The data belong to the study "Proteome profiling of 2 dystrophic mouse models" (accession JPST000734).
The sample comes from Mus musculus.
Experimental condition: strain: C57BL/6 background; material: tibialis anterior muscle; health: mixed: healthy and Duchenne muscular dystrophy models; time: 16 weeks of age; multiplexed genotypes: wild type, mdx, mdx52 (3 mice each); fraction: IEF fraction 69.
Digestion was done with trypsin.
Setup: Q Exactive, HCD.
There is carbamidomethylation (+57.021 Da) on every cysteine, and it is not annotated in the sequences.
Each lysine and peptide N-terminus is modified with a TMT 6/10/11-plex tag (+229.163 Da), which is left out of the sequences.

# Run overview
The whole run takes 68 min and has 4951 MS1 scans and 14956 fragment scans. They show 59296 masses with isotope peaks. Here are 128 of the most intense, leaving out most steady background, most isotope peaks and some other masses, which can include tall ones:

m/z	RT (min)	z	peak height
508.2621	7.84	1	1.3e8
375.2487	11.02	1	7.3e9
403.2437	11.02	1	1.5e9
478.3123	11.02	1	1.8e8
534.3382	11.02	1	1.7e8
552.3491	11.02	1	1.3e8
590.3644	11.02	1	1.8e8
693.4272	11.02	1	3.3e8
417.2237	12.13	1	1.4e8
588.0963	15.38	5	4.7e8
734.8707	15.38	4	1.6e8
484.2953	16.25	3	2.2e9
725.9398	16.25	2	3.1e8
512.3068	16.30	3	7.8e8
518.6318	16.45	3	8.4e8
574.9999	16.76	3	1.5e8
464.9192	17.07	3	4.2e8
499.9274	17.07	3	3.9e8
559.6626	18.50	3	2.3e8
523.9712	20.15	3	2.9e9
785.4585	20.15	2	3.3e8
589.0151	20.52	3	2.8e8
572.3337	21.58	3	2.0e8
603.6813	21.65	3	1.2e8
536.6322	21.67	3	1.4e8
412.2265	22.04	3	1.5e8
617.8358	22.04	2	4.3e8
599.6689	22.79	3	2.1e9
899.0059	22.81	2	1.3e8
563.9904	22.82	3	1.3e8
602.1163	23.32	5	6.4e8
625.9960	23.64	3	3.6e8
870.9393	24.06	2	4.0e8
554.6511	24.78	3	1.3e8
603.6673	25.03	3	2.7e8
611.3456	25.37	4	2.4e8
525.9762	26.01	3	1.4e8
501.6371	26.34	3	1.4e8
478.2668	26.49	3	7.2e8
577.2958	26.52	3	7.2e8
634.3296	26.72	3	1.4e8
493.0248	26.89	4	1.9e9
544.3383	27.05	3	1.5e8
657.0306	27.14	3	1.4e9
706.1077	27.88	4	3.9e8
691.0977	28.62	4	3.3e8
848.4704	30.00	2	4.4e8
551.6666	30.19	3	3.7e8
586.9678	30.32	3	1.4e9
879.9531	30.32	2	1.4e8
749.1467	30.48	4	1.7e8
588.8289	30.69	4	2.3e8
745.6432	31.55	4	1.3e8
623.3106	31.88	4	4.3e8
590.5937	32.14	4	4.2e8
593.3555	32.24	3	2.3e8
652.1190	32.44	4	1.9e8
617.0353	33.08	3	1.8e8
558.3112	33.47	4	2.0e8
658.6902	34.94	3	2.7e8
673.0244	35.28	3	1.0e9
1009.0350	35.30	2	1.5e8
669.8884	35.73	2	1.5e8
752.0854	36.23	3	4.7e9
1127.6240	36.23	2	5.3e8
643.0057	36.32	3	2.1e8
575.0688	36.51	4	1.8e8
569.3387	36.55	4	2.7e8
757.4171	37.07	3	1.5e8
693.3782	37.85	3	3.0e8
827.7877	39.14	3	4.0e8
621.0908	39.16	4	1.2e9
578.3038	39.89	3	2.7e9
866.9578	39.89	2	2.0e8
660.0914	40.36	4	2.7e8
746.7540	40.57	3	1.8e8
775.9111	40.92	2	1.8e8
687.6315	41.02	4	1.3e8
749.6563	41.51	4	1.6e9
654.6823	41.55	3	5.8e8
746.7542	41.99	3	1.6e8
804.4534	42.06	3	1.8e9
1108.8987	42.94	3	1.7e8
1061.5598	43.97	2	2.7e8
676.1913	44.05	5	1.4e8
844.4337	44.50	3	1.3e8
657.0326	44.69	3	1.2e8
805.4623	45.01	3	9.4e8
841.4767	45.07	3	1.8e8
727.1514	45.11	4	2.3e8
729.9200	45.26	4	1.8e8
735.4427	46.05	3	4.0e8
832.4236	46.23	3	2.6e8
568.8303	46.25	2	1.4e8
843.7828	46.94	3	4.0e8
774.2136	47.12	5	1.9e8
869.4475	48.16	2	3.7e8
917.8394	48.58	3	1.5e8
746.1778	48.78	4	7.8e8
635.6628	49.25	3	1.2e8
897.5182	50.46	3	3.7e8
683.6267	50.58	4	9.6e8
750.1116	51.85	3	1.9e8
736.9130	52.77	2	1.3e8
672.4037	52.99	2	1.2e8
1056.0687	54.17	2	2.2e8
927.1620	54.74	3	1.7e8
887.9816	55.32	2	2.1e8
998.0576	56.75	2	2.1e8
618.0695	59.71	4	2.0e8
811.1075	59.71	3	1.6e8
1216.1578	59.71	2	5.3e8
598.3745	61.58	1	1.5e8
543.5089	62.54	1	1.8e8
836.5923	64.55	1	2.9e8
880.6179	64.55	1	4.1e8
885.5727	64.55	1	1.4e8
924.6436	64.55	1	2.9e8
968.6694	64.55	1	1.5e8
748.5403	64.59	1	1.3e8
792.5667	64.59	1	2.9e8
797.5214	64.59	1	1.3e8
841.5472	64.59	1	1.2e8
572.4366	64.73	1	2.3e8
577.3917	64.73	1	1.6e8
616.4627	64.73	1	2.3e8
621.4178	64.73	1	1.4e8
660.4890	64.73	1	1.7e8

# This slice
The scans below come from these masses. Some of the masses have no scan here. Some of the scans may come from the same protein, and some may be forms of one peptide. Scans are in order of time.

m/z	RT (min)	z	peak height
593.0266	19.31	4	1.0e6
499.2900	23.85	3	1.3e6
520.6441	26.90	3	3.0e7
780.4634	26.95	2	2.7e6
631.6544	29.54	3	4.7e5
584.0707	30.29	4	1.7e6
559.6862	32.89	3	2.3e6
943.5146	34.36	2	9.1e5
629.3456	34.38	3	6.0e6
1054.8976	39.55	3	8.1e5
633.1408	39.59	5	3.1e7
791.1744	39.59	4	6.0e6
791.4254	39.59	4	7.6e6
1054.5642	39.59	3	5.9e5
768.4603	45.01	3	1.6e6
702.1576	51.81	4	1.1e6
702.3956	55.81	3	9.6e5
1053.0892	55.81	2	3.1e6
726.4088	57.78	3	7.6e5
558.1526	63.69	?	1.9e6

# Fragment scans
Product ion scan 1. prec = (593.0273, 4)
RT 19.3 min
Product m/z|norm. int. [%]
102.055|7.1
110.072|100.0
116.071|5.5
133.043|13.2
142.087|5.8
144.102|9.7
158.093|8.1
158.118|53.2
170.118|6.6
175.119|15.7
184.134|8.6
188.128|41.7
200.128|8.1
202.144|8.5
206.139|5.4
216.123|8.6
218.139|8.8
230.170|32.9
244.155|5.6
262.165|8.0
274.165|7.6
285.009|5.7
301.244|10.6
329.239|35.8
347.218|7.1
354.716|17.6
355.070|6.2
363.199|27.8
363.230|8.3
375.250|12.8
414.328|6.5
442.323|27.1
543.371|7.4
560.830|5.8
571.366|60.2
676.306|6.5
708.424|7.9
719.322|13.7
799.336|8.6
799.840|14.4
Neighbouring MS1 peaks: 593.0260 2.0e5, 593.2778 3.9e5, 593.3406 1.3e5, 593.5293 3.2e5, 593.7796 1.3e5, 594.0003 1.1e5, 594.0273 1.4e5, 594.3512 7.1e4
Fragment assignments: {"immonium E": 102.055, "immonium H": 110.072, "immonium C(cam)": 133.043, "y1-17": 158.093, "y1": 175.119, "tag ion": 230.170, "a1": 301.244, "b1": 329.239, "b4^2+": 354.716, "y3": 363.199, "a2": 414.328, "b2": 442.323, "a3": 543.371, "b3": 571.366, "b4": 708.424}
Best hit: VIEHCSNFREENM(ox)DTSR (confidence 90%)

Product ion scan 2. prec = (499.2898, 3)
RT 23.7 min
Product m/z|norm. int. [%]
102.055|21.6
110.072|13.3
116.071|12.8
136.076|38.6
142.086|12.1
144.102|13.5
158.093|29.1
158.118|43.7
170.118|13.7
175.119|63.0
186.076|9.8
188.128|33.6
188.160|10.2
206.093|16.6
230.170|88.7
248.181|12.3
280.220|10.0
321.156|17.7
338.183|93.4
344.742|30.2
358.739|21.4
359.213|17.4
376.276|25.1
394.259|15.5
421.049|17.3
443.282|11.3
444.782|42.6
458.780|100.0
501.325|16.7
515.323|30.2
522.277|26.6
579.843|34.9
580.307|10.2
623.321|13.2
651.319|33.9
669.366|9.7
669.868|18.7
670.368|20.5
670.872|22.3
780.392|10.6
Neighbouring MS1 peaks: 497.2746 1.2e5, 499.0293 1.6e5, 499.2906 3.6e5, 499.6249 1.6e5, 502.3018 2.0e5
Fragment assignments: {"immonium E": 102.055, "immonium Y": 136.076, "y1-17": 158.093, "y1": 175.119, "tag ion": 230.170, "y2-17": 321.156, "y2": 338.183, "b2^2+": 358.739, "b3^2+": 394.259, "b4^2+": 458.780, "b5^2+": 515.323, "b6^2+": 579.843, "y4": 580.307, "y6": 780.392}
Best hit: KEAEIEYR (confidence 99%)

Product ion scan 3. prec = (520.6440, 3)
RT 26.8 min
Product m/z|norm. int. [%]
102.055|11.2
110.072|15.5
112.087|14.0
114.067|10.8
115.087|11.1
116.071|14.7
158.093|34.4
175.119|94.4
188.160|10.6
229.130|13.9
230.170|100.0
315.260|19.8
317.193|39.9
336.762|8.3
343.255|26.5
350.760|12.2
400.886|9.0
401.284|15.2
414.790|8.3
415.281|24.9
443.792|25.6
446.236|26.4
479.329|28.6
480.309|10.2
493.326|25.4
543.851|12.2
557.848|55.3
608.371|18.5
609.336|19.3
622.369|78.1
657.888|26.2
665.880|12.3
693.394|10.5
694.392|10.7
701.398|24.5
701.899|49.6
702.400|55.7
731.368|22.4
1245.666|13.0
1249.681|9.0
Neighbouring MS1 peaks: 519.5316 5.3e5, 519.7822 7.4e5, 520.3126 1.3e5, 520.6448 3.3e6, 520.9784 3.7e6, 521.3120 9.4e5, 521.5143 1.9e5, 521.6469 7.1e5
Fragment assignments: {"immonium E": 102.055, "immonium R-17": 112.087, "y1-17": 158.093, "y1": 175.119, "y2-17": 229.130, "tag ion": 230.170, "a1": 315.260, "y3": 317.193, "b1": 343.255, "b2^2+": 350.760, "b3^2+": 415.281, "b4^2+": 443.792, "y4": 446.236, "b5^2+": 493.326, "b6^2+": 557.848, "y9^2+": 609.336, "b7^2+": 622.369, "b8^2+": 657.888, "y7": 731.368}
Best hit: IKEGVEEAAR (confidence 99%)

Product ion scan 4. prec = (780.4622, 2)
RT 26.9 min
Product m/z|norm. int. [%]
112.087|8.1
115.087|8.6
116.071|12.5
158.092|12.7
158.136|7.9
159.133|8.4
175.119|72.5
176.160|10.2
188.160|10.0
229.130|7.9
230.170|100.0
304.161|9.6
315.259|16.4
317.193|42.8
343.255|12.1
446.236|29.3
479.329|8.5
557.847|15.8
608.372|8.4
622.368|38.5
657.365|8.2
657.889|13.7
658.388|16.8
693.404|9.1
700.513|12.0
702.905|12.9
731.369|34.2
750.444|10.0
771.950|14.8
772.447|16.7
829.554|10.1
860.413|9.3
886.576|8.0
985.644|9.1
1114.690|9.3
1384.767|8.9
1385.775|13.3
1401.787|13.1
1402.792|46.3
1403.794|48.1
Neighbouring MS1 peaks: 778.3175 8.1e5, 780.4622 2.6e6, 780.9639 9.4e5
The same neutral mass as scan 3, at another charge and at about the same time. Shared peaks include scan 3's b1, b6^2+, b7^2+, b8^2+, y1, y3, y4 and y7.
Fragment assignments: {"immonium R-17": 112.087, "y1-17": 158.092, "y1": 175.119, "y2-17": 229.130, "tag ion": 230.170, "a1": 315.259, "y3": 317.193, "b1": 343.255, "y4": 446.236, "b6^2+": 557.847, "b7^2+": 622.368, "b8^2+": 657.889, "b8^2+ iso1": 658.388, "b9^2+": 693.404, "b2": 700.513, "y7": 731.369, "precursor-17^2+": 771.950, "precursor-17^2+ iso1": 772.447, "b3": 829.554, "y8": 860.413, "b4": 886.576, "b5": 985.644, "b6": 1114.690}
Best hit: IKEGVEEAAR (confidence 99%)

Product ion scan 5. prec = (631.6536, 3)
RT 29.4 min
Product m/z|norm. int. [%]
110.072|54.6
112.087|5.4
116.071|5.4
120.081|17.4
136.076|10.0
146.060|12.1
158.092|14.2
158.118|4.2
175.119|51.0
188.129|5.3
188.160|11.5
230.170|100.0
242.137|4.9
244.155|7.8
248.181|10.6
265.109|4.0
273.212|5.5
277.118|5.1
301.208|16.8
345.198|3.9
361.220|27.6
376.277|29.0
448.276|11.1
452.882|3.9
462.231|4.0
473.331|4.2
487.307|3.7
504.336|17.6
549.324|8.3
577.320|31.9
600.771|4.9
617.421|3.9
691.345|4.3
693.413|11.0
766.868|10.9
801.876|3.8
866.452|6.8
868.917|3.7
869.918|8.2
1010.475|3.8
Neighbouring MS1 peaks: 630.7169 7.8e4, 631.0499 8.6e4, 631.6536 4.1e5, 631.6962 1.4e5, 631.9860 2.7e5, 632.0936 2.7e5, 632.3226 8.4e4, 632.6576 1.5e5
Fragment assignments: {"immonium H": 110.072, "immonium R-17": 112.087, "immonium F": 120.081, "y1-17": 158.092, "y1": 175.119, "tag ion": 230.170, "a1": 273.212, "FE internal": 277.118, "b1": 301.208, "y3": 361.220, "b2": 448.276, "a3": 549.324, "b3": 577.320, "y9-17^2+": 600.771, "b10^2+": 766.868, "b11-17^2+": 801.876}
Best hit: AFEVW(kyn)HEREDSVR (confidence 85%)

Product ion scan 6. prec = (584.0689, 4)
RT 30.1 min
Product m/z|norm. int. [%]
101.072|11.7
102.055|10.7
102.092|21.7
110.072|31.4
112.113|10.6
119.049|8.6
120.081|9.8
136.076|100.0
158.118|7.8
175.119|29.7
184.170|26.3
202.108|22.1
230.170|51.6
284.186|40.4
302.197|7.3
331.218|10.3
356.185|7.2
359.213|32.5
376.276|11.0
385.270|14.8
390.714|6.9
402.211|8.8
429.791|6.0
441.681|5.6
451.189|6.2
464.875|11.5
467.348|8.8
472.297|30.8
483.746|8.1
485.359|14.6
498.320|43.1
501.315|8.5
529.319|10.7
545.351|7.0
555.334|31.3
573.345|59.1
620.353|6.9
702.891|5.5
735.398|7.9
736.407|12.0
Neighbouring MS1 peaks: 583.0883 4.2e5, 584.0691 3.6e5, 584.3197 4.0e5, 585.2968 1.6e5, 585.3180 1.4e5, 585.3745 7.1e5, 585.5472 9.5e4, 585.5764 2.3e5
Fragment assignments: {"immonium Q": 101.072, "immonium E": 102.055, "immonium H": 110.072, "immonium Y": 136.076, "y1": 175.119, "tag ion": 230.170, "a1": 331.218, "b1": 359.213, "y5^2+": 429.791, "b2": 472.297, "y6^2+": 498.320, "y4": 501.315, "a3": 545.351, "b3-18": 555.334, "b3": 573.345, "y8^2+": 620.353, "y10^2+": 735.398, "b4": 736.407}
Best hit: ELTYQTEEDHKNVLR (confidence 75%)

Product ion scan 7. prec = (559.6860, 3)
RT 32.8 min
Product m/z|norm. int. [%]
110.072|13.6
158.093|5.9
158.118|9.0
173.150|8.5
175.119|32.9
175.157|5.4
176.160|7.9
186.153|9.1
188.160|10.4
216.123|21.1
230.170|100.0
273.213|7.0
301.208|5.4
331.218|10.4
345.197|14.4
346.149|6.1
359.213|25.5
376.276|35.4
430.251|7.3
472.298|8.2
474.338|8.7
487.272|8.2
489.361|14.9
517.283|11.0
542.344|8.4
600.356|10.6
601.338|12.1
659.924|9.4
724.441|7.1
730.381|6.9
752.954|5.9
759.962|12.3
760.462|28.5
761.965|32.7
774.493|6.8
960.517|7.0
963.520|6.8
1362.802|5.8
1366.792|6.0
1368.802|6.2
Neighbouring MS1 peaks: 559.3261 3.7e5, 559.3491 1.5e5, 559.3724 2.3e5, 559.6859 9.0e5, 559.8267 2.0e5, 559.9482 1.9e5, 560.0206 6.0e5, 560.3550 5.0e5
Fragment assignments: {"tag ion": 230.170, "a1": 331.218, "b1": 359.213, "y1": 376.276, "b2": 472.298, "y4^2+": 474.338, "y2": 489.361, "b3": 601.338, "y7^2+": 659.924, "b4": 730.381}
Best hit: ELEETKLK (confidence 99%)

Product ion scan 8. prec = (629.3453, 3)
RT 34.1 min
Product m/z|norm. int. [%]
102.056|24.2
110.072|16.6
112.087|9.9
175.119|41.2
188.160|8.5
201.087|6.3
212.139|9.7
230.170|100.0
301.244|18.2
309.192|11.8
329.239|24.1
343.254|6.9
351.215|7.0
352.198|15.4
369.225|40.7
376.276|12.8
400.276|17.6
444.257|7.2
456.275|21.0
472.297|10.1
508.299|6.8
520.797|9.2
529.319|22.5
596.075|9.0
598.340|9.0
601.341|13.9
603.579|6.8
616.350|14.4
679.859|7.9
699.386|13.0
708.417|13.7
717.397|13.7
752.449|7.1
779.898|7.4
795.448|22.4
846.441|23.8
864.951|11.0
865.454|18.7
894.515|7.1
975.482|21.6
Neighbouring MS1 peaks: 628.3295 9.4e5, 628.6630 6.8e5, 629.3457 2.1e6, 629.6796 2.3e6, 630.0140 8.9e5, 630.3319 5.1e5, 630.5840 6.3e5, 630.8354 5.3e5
Fragment assignments: {"immonium E": 102.056, "immonium R-17": 112.087, "y1": 175.119, "AE internal": 201.087, "tag ion": 230.170, "a1": 301.244, "b1": 329.239, "y3-18": 351.215, "y3-17": 352.198, "y3": 369.225, "b2": 400.276, "SSLR internal": 444.257, "y8^2+": 456.275, "y4-17": 508.299, "y9^2+": 520.797, "b3": 529.319, "b4-18": 598.340, "b4": 616.350, "b5-18": 699.386, "y6-17": 708.417, "b5": 717.397, "y7-17": 795.448, "b6": 846.441, "y8-17": 894.515, "b7": 975.482}
Best hit: VAESTEEVSSLRPPR (confidence 99%)

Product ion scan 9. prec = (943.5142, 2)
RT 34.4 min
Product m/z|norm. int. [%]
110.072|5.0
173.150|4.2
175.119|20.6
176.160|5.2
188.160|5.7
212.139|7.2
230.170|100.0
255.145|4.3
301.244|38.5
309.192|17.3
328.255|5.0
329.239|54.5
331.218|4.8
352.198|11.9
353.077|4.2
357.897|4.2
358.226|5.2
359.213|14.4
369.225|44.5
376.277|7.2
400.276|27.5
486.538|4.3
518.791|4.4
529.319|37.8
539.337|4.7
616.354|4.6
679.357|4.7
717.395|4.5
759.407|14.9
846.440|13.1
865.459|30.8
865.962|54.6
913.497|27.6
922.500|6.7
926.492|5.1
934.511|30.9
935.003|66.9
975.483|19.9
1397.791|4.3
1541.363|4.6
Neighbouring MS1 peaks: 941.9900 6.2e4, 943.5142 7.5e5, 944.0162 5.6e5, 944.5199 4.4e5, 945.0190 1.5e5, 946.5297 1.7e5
Same neutral mass as scan 8, at another charge and at about the same time. The peaks in common include scan 8's b2, b3, b4, b5, b6, b7, y1 and y3.
Fragment assignments: {"y1": 175.119, "tag ion": 230.170, "y2-17": 255.145, "a1": 301.244, "b1": 329.239, "y3-17": 352.198, "y3": 369.225, "b2": 400.276, "b3": 529.319, "b4": 616.354, "y12^2+": 679.357, "b5": 717.395, "b12^2+": 759.407, "b6": 846.440, "precursor-18^2+": 934.511, "precursor-17^2+": 935.003, "b7": 975.483}
Best hit: VAESTEEVSSLRPPR (confidence 99%)

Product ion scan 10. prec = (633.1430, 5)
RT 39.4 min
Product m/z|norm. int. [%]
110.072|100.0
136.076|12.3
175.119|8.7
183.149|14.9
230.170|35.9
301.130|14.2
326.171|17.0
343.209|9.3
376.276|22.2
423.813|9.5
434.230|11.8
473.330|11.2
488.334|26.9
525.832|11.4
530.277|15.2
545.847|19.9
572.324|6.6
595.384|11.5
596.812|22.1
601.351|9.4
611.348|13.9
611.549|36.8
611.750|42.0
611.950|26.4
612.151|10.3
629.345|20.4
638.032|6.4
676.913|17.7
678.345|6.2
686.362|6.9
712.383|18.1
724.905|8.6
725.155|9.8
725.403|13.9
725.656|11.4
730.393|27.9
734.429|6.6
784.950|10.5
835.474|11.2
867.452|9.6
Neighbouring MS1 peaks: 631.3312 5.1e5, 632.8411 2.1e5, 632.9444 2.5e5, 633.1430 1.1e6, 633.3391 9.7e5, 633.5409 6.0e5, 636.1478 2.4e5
Fragment assignments: {"immonium H": 110.072, "immonium Y": 136.076, "tag ion": 230.170, "YH internal": 301.130, "PID internal": 326.171, "y1": 376.276, "y3^2+": 423.813, "b6^2+": 434.230, "y4^2+": 488.334, "b3": 530.277, "y5^2+": 545.847, "y6^2+": 595.384, "b9^2+": 596.812, "a4": 601.351, "b4": 629.345, "y7^2+": 676.913, "b10^2+": 678.345, "b5-18": 712.383, "b5": 730.393, "y8^2+": 734.429, "y9^2+": 784.950, "y10^2+": 835.474, "b6": 867.452}
Best hit: ENGVTHPIDYHTTDYVDEIKK (confidence 99%)

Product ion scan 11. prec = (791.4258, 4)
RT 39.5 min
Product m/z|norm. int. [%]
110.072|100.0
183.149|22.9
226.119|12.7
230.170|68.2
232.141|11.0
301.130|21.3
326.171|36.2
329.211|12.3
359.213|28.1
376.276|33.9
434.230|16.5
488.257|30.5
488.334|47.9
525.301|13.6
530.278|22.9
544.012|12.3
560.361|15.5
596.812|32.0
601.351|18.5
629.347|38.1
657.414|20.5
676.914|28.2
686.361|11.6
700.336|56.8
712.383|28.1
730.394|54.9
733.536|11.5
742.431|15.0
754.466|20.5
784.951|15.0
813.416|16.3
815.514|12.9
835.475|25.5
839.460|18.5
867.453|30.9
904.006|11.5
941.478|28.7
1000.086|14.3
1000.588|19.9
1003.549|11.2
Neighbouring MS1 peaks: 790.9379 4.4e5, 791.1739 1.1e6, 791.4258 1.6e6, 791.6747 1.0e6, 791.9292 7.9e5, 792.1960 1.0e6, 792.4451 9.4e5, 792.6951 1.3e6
Fragment assignments: {"immonium H": 110.072, "tag ion": 230.170, "YH internal": 301.130, "PID internal": 326.171, "b1": 359.213, "y1": 376.276, "b6^2+": 434.230, "y4^2+": 488.334, "b3": 530.278, "b9^2+": 596.812, "a4": 601.351, "b4": 629.347, "y7^2+": 676.914, "b5-18": 712.383, "b5": 730.394, "y2": 733.536, "y9^2+": 784.951, "y10^2+": 835.475, "a6": 839.460, "b6": 867.453, "y11^2+": 904.006}
Best hit: ENGVTHPIDYHTTDYVDEIKK selected as M+1 (confidence 99%)

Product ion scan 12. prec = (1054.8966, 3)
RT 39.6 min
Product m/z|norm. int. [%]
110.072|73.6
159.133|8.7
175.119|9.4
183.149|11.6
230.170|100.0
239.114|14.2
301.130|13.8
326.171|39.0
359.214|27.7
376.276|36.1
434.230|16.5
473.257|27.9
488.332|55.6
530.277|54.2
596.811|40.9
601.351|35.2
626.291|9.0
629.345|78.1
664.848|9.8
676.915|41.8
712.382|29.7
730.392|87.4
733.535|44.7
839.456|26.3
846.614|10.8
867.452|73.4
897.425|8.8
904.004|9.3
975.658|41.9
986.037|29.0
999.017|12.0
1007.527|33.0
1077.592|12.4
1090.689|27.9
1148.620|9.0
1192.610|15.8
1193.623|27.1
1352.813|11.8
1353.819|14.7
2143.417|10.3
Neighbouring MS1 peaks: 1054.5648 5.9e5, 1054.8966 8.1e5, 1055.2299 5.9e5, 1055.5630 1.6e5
Fragment assignments: {"immonium H": 110.072, "tag ion": 230.170, "TH internal": 239.114, "YH internal": 301.130, "PID internal": 326.171, "b1": 359.214, "y1": 376.276, "b6^2+": 434.230, "b2": 473.257, "y4^2+": 488.332, "b3": 530.277, "b9^2+": 596.811, "a4": 601.351, "PIDYH internal": 626.291, "b4": 629.345, "y7^2+": 676.915, "b5-18": 712.382, "b5": 730.392, "y2": 733.535, "a6": 839.456, "y3": 846.614, "b6": 867.452, "y11^2+": 904.004, "y4": 975.658, "b8": 1077.592, "y5": 1090.689, "b9": 1192.610, "b9 iso1": 1193.623, "y7": 1352.813, "y7 iso1": 1353.819}
Best hit: ENGVTHPIDYHTTDYVDEIKK selected as M+1 (confidence 99%)

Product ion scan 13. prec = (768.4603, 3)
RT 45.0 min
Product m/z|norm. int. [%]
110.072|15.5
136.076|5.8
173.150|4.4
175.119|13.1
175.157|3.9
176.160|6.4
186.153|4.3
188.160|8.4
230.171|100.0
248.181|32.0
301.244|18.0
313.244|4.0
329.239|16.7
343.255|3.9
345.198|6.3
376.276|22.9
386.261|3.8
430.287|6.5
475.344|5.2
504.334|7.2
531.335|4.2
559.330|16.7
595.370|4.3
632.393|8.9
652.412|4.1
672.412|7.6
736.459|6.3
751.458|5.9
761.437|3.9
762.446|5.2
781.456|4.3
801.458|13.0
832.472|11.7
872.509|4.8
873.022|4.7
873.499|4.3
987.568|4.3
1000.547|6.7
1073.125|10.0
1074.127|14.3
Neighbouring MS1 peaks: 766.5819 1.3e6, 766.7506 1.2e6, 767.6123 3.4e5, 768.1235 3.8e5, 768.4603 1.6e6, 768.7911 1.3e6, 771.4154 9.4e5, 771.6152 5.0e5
Fragment assignments: {"tag ion": 230.171, "a1": 301.244, "b1": 329.239, "y1": 376.276, "b2": 430.287, "y2": 504.334, "a3": 531.335, "b3": 559.330, "y6^2+": 595.370, "y3": 632.393, "b4": 672.412, "y9^2+": 751.458, "y4": 761.437, "precursor-17^3+": 762.446, "b5": 801.458, "y5": 832.472, "y13^2+": 987.568, "b7": 1000.547}
Best hit: VTELEAQLKAEQQK selected as M+1 (confidence 99%)

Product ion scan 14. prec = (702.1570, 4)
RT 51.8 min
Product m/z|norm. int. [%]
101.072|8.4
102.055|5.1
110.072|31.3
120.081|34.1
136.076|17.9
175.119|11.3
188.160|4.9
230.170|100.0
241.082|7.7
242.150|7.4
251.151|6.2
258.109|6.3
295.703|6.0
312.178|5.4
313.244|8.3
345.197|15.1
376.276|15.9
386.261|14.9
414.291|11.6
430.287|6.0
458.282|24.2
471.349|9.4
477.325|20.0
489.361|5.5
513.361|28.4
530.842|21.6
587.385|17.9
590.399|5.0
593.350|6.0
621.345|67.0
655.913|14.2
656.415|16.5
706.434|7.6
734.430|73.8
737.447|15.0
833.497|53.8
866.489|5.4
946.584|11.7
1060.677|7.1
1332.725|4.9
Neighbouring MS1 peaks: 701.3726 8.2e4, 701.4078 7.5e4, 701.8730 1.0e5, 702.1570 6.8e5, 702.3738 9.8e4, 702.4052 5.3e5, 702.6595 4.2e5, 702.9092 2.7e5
Fragment assignments: {"immonium Q": 101.072, "immonium E": 102.055, "immonium H": 110.072, "immonium Y": 136.076, "tag ion": 230.170, "LQ internal": 242.150, "HL internal": 251.151, "QE internal": 258.109, "b1": 345.197, "y1": 376.276, "a2": 430.287, "b2": 458.282, "LK internal": 471.349, "y2": 477.325, "y5^2+": 530.842, "y6^2+": 587.385, "a3": 593.350, "b3": 621.345, "y7^2+": 655.913, "y7^2+ iso1": 656.415, "a4": 706.434, "b4": 734.430, "y8^2+": 737.447, "b5": 833.497, "y10^2+": 866.489, "b6": 946.584, "y5": 1060.677, "b9": 1332.725}
Best hit: DLYLVLQEEYHLKPETK (confidence 99%)

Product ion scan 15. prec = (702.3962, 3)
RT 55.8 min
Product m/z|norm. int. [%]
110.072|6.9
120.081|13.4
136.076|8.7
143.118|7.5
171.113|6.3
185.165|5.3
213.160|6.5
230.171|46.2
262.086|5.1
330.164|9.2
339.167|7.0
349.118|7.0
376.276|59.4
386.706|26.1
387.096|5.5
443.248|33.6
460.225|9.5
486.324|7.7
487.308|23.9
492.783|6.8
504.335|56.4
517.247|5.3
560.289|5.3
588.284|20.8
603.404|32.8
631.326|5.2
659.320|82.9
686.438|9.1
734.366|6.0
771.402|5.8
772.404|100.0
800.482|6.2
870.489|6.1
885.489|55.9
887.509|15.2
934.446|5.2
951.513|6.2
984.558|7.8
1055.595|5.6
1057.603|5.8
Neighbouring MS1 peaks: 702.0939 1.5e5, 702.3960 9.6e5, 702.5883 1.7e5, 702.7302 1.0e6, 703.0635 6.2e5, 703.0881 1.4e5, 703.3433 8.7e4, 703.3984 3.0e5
Fragment assignments: {"VA-28 internal": 143.118, "VA internal": 171.113, "LV-28 internal": 185.165, "LV internal": 213.160, "tag ion": 230.171, "NM(ox) internal": 262.086, "SNM(ox) internal": 349.118, "y1": 376.276, "b2": 460.225, "y2-18": 486.324, "y2-17": 487.308, "y2": 504.335, "b3": 517.247, "a4": 560.289, "b4": 588.284, "y3": 603.404, "a5": 631.326, "b5": 659.320, "y4-64": 686.438, "b6": 772.404, "y5-64": 800.482, "b7": 885.489, "y6": 951.513, "b8": 984.558, "b9": 1055.595}
Best hit: DDGAAILVAVSNM(ox)VQK (confidence 99%)

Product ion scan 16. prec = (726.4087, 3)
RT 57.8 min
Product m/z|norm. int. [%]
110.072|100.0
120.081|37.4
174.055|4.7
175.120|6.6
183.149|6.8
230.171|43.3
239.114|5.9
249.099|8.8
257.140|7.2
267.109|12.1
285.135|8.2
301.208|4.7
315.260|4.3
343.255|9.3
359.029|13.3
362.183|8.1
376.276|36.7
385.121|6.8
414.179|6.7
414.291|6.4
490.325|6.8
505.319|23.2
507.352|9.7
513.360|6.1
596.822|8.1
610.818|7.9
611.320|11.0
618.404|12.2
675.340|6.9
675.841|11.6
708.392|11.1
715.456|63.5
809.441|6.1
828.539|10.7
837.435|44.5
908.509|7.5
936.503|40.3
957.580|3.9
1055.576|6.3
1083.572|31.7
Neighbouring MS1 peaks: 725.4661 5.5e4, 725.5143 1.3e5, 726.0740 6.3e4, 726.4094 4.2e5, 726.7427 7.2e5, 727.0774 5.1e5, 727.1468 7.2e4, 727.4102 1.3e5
Fragment assignments: {"immonium H": 110.072, "immonium F": 120.081, "tag ion": 230.171, "HE-28 internal": 239.114, "HE-18 internal": 249.099, "FH-28 internal": 257.140, "HE internal": 267.109, "FH internal": 285.135, "a1": 315.260, "b1": 343.255, "y1": 376.276, "FHE internal": 414.179, "b2": 490.325, "y2": 505.319, "b7^2+": 610.818, "b7^2+ iso1": 611.320, "y3": 618.404, "b8^2+": 675.340, "b3": 708.392, "y4": 715.456, "a4": 809.441, "y5": 828.539, "b4": 837.435, "a5": 908.509, "b5": 936.503, "y6": 957.580, "a6": 1055.576, "b6": 1083.572}
Best hit: IFW(diox)EVFHELPLEK (confidence 90%)

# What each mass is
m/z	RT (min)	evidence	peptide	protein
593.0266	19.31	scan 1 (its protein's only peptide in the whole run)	VIEHCSNFREENM(ox)DTSR	Zer1 (rests on one peptide)
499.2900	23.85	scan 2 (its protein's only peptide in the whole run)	KEAEIEYR	Slc30a9 (rests on one peptide)
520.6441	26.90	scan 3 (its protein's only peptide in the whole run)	IKEGVEEAAR	Timm44 (rests on one peptide)
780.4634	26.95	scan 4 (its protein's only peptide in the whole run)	IKEGVEEAAR	Timm44 (rests on one peptide)
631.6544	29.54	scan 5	AFEVW(kyn)HEREDSVR	Obscn
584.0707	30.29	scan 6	ELTYQTEEDHKNVLR (uncertain)	-
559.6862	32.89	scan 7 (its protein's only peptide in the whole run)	ELEETKLK	Sun1 (rests on one peptide)
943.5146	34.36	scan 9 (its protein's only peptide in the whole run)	VAESTEEVSSLRPPR	Vps13c (rests on one peptide)
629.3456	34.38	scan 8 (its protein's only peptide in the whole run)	VAESTEEVSSLRPPR	Vps13c (rests on one peptide)
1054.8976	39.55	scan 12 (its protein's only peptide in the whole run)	ENGVTHPIDYHTTDYVDEIKK selected as M+1	Vat1 (rests on one peptide)
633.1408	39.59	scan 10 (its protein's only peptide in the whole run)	ENGVTHPIDYHTTDYVDEIKK	Vat1 (rests on one peptide)
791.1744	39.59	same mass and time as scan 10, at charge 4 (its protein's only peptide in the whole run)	ENGVTHPIDYHTTDYVDEIKK	Vat1 (rests on one peptide)
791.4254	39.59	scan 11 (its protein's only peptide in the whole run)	ENGVTHPIDYHTTDYVDEIKK selected as M+1	Vat1 (rests on one peptide)
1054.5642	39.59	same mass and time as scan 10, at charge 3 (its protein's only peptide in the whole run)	ENGVTHPIDYHTTDYVDEIKK	Vat1 (rests on one peptide)
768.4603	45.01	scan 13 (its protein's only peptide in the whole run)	VTELEAQLKAEQQK selected as M+1	Numa1 (rests on one peptide)
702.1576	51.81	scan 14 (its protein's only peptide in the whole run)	DLYLVLQEEYHLKPETK	Rigi (rests on one peptide)
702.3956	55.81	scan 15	DDGAAILVAVSNM(ox)VQK	Ndufs1
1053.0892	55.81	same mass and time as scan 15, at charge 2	DDGAAILVAVSNM(ox)VQK	Ndufs1
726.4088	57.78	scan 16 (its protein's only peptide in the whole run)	IFW(diox)EVFHELPLEK	Herc4 (rests on one peptide)
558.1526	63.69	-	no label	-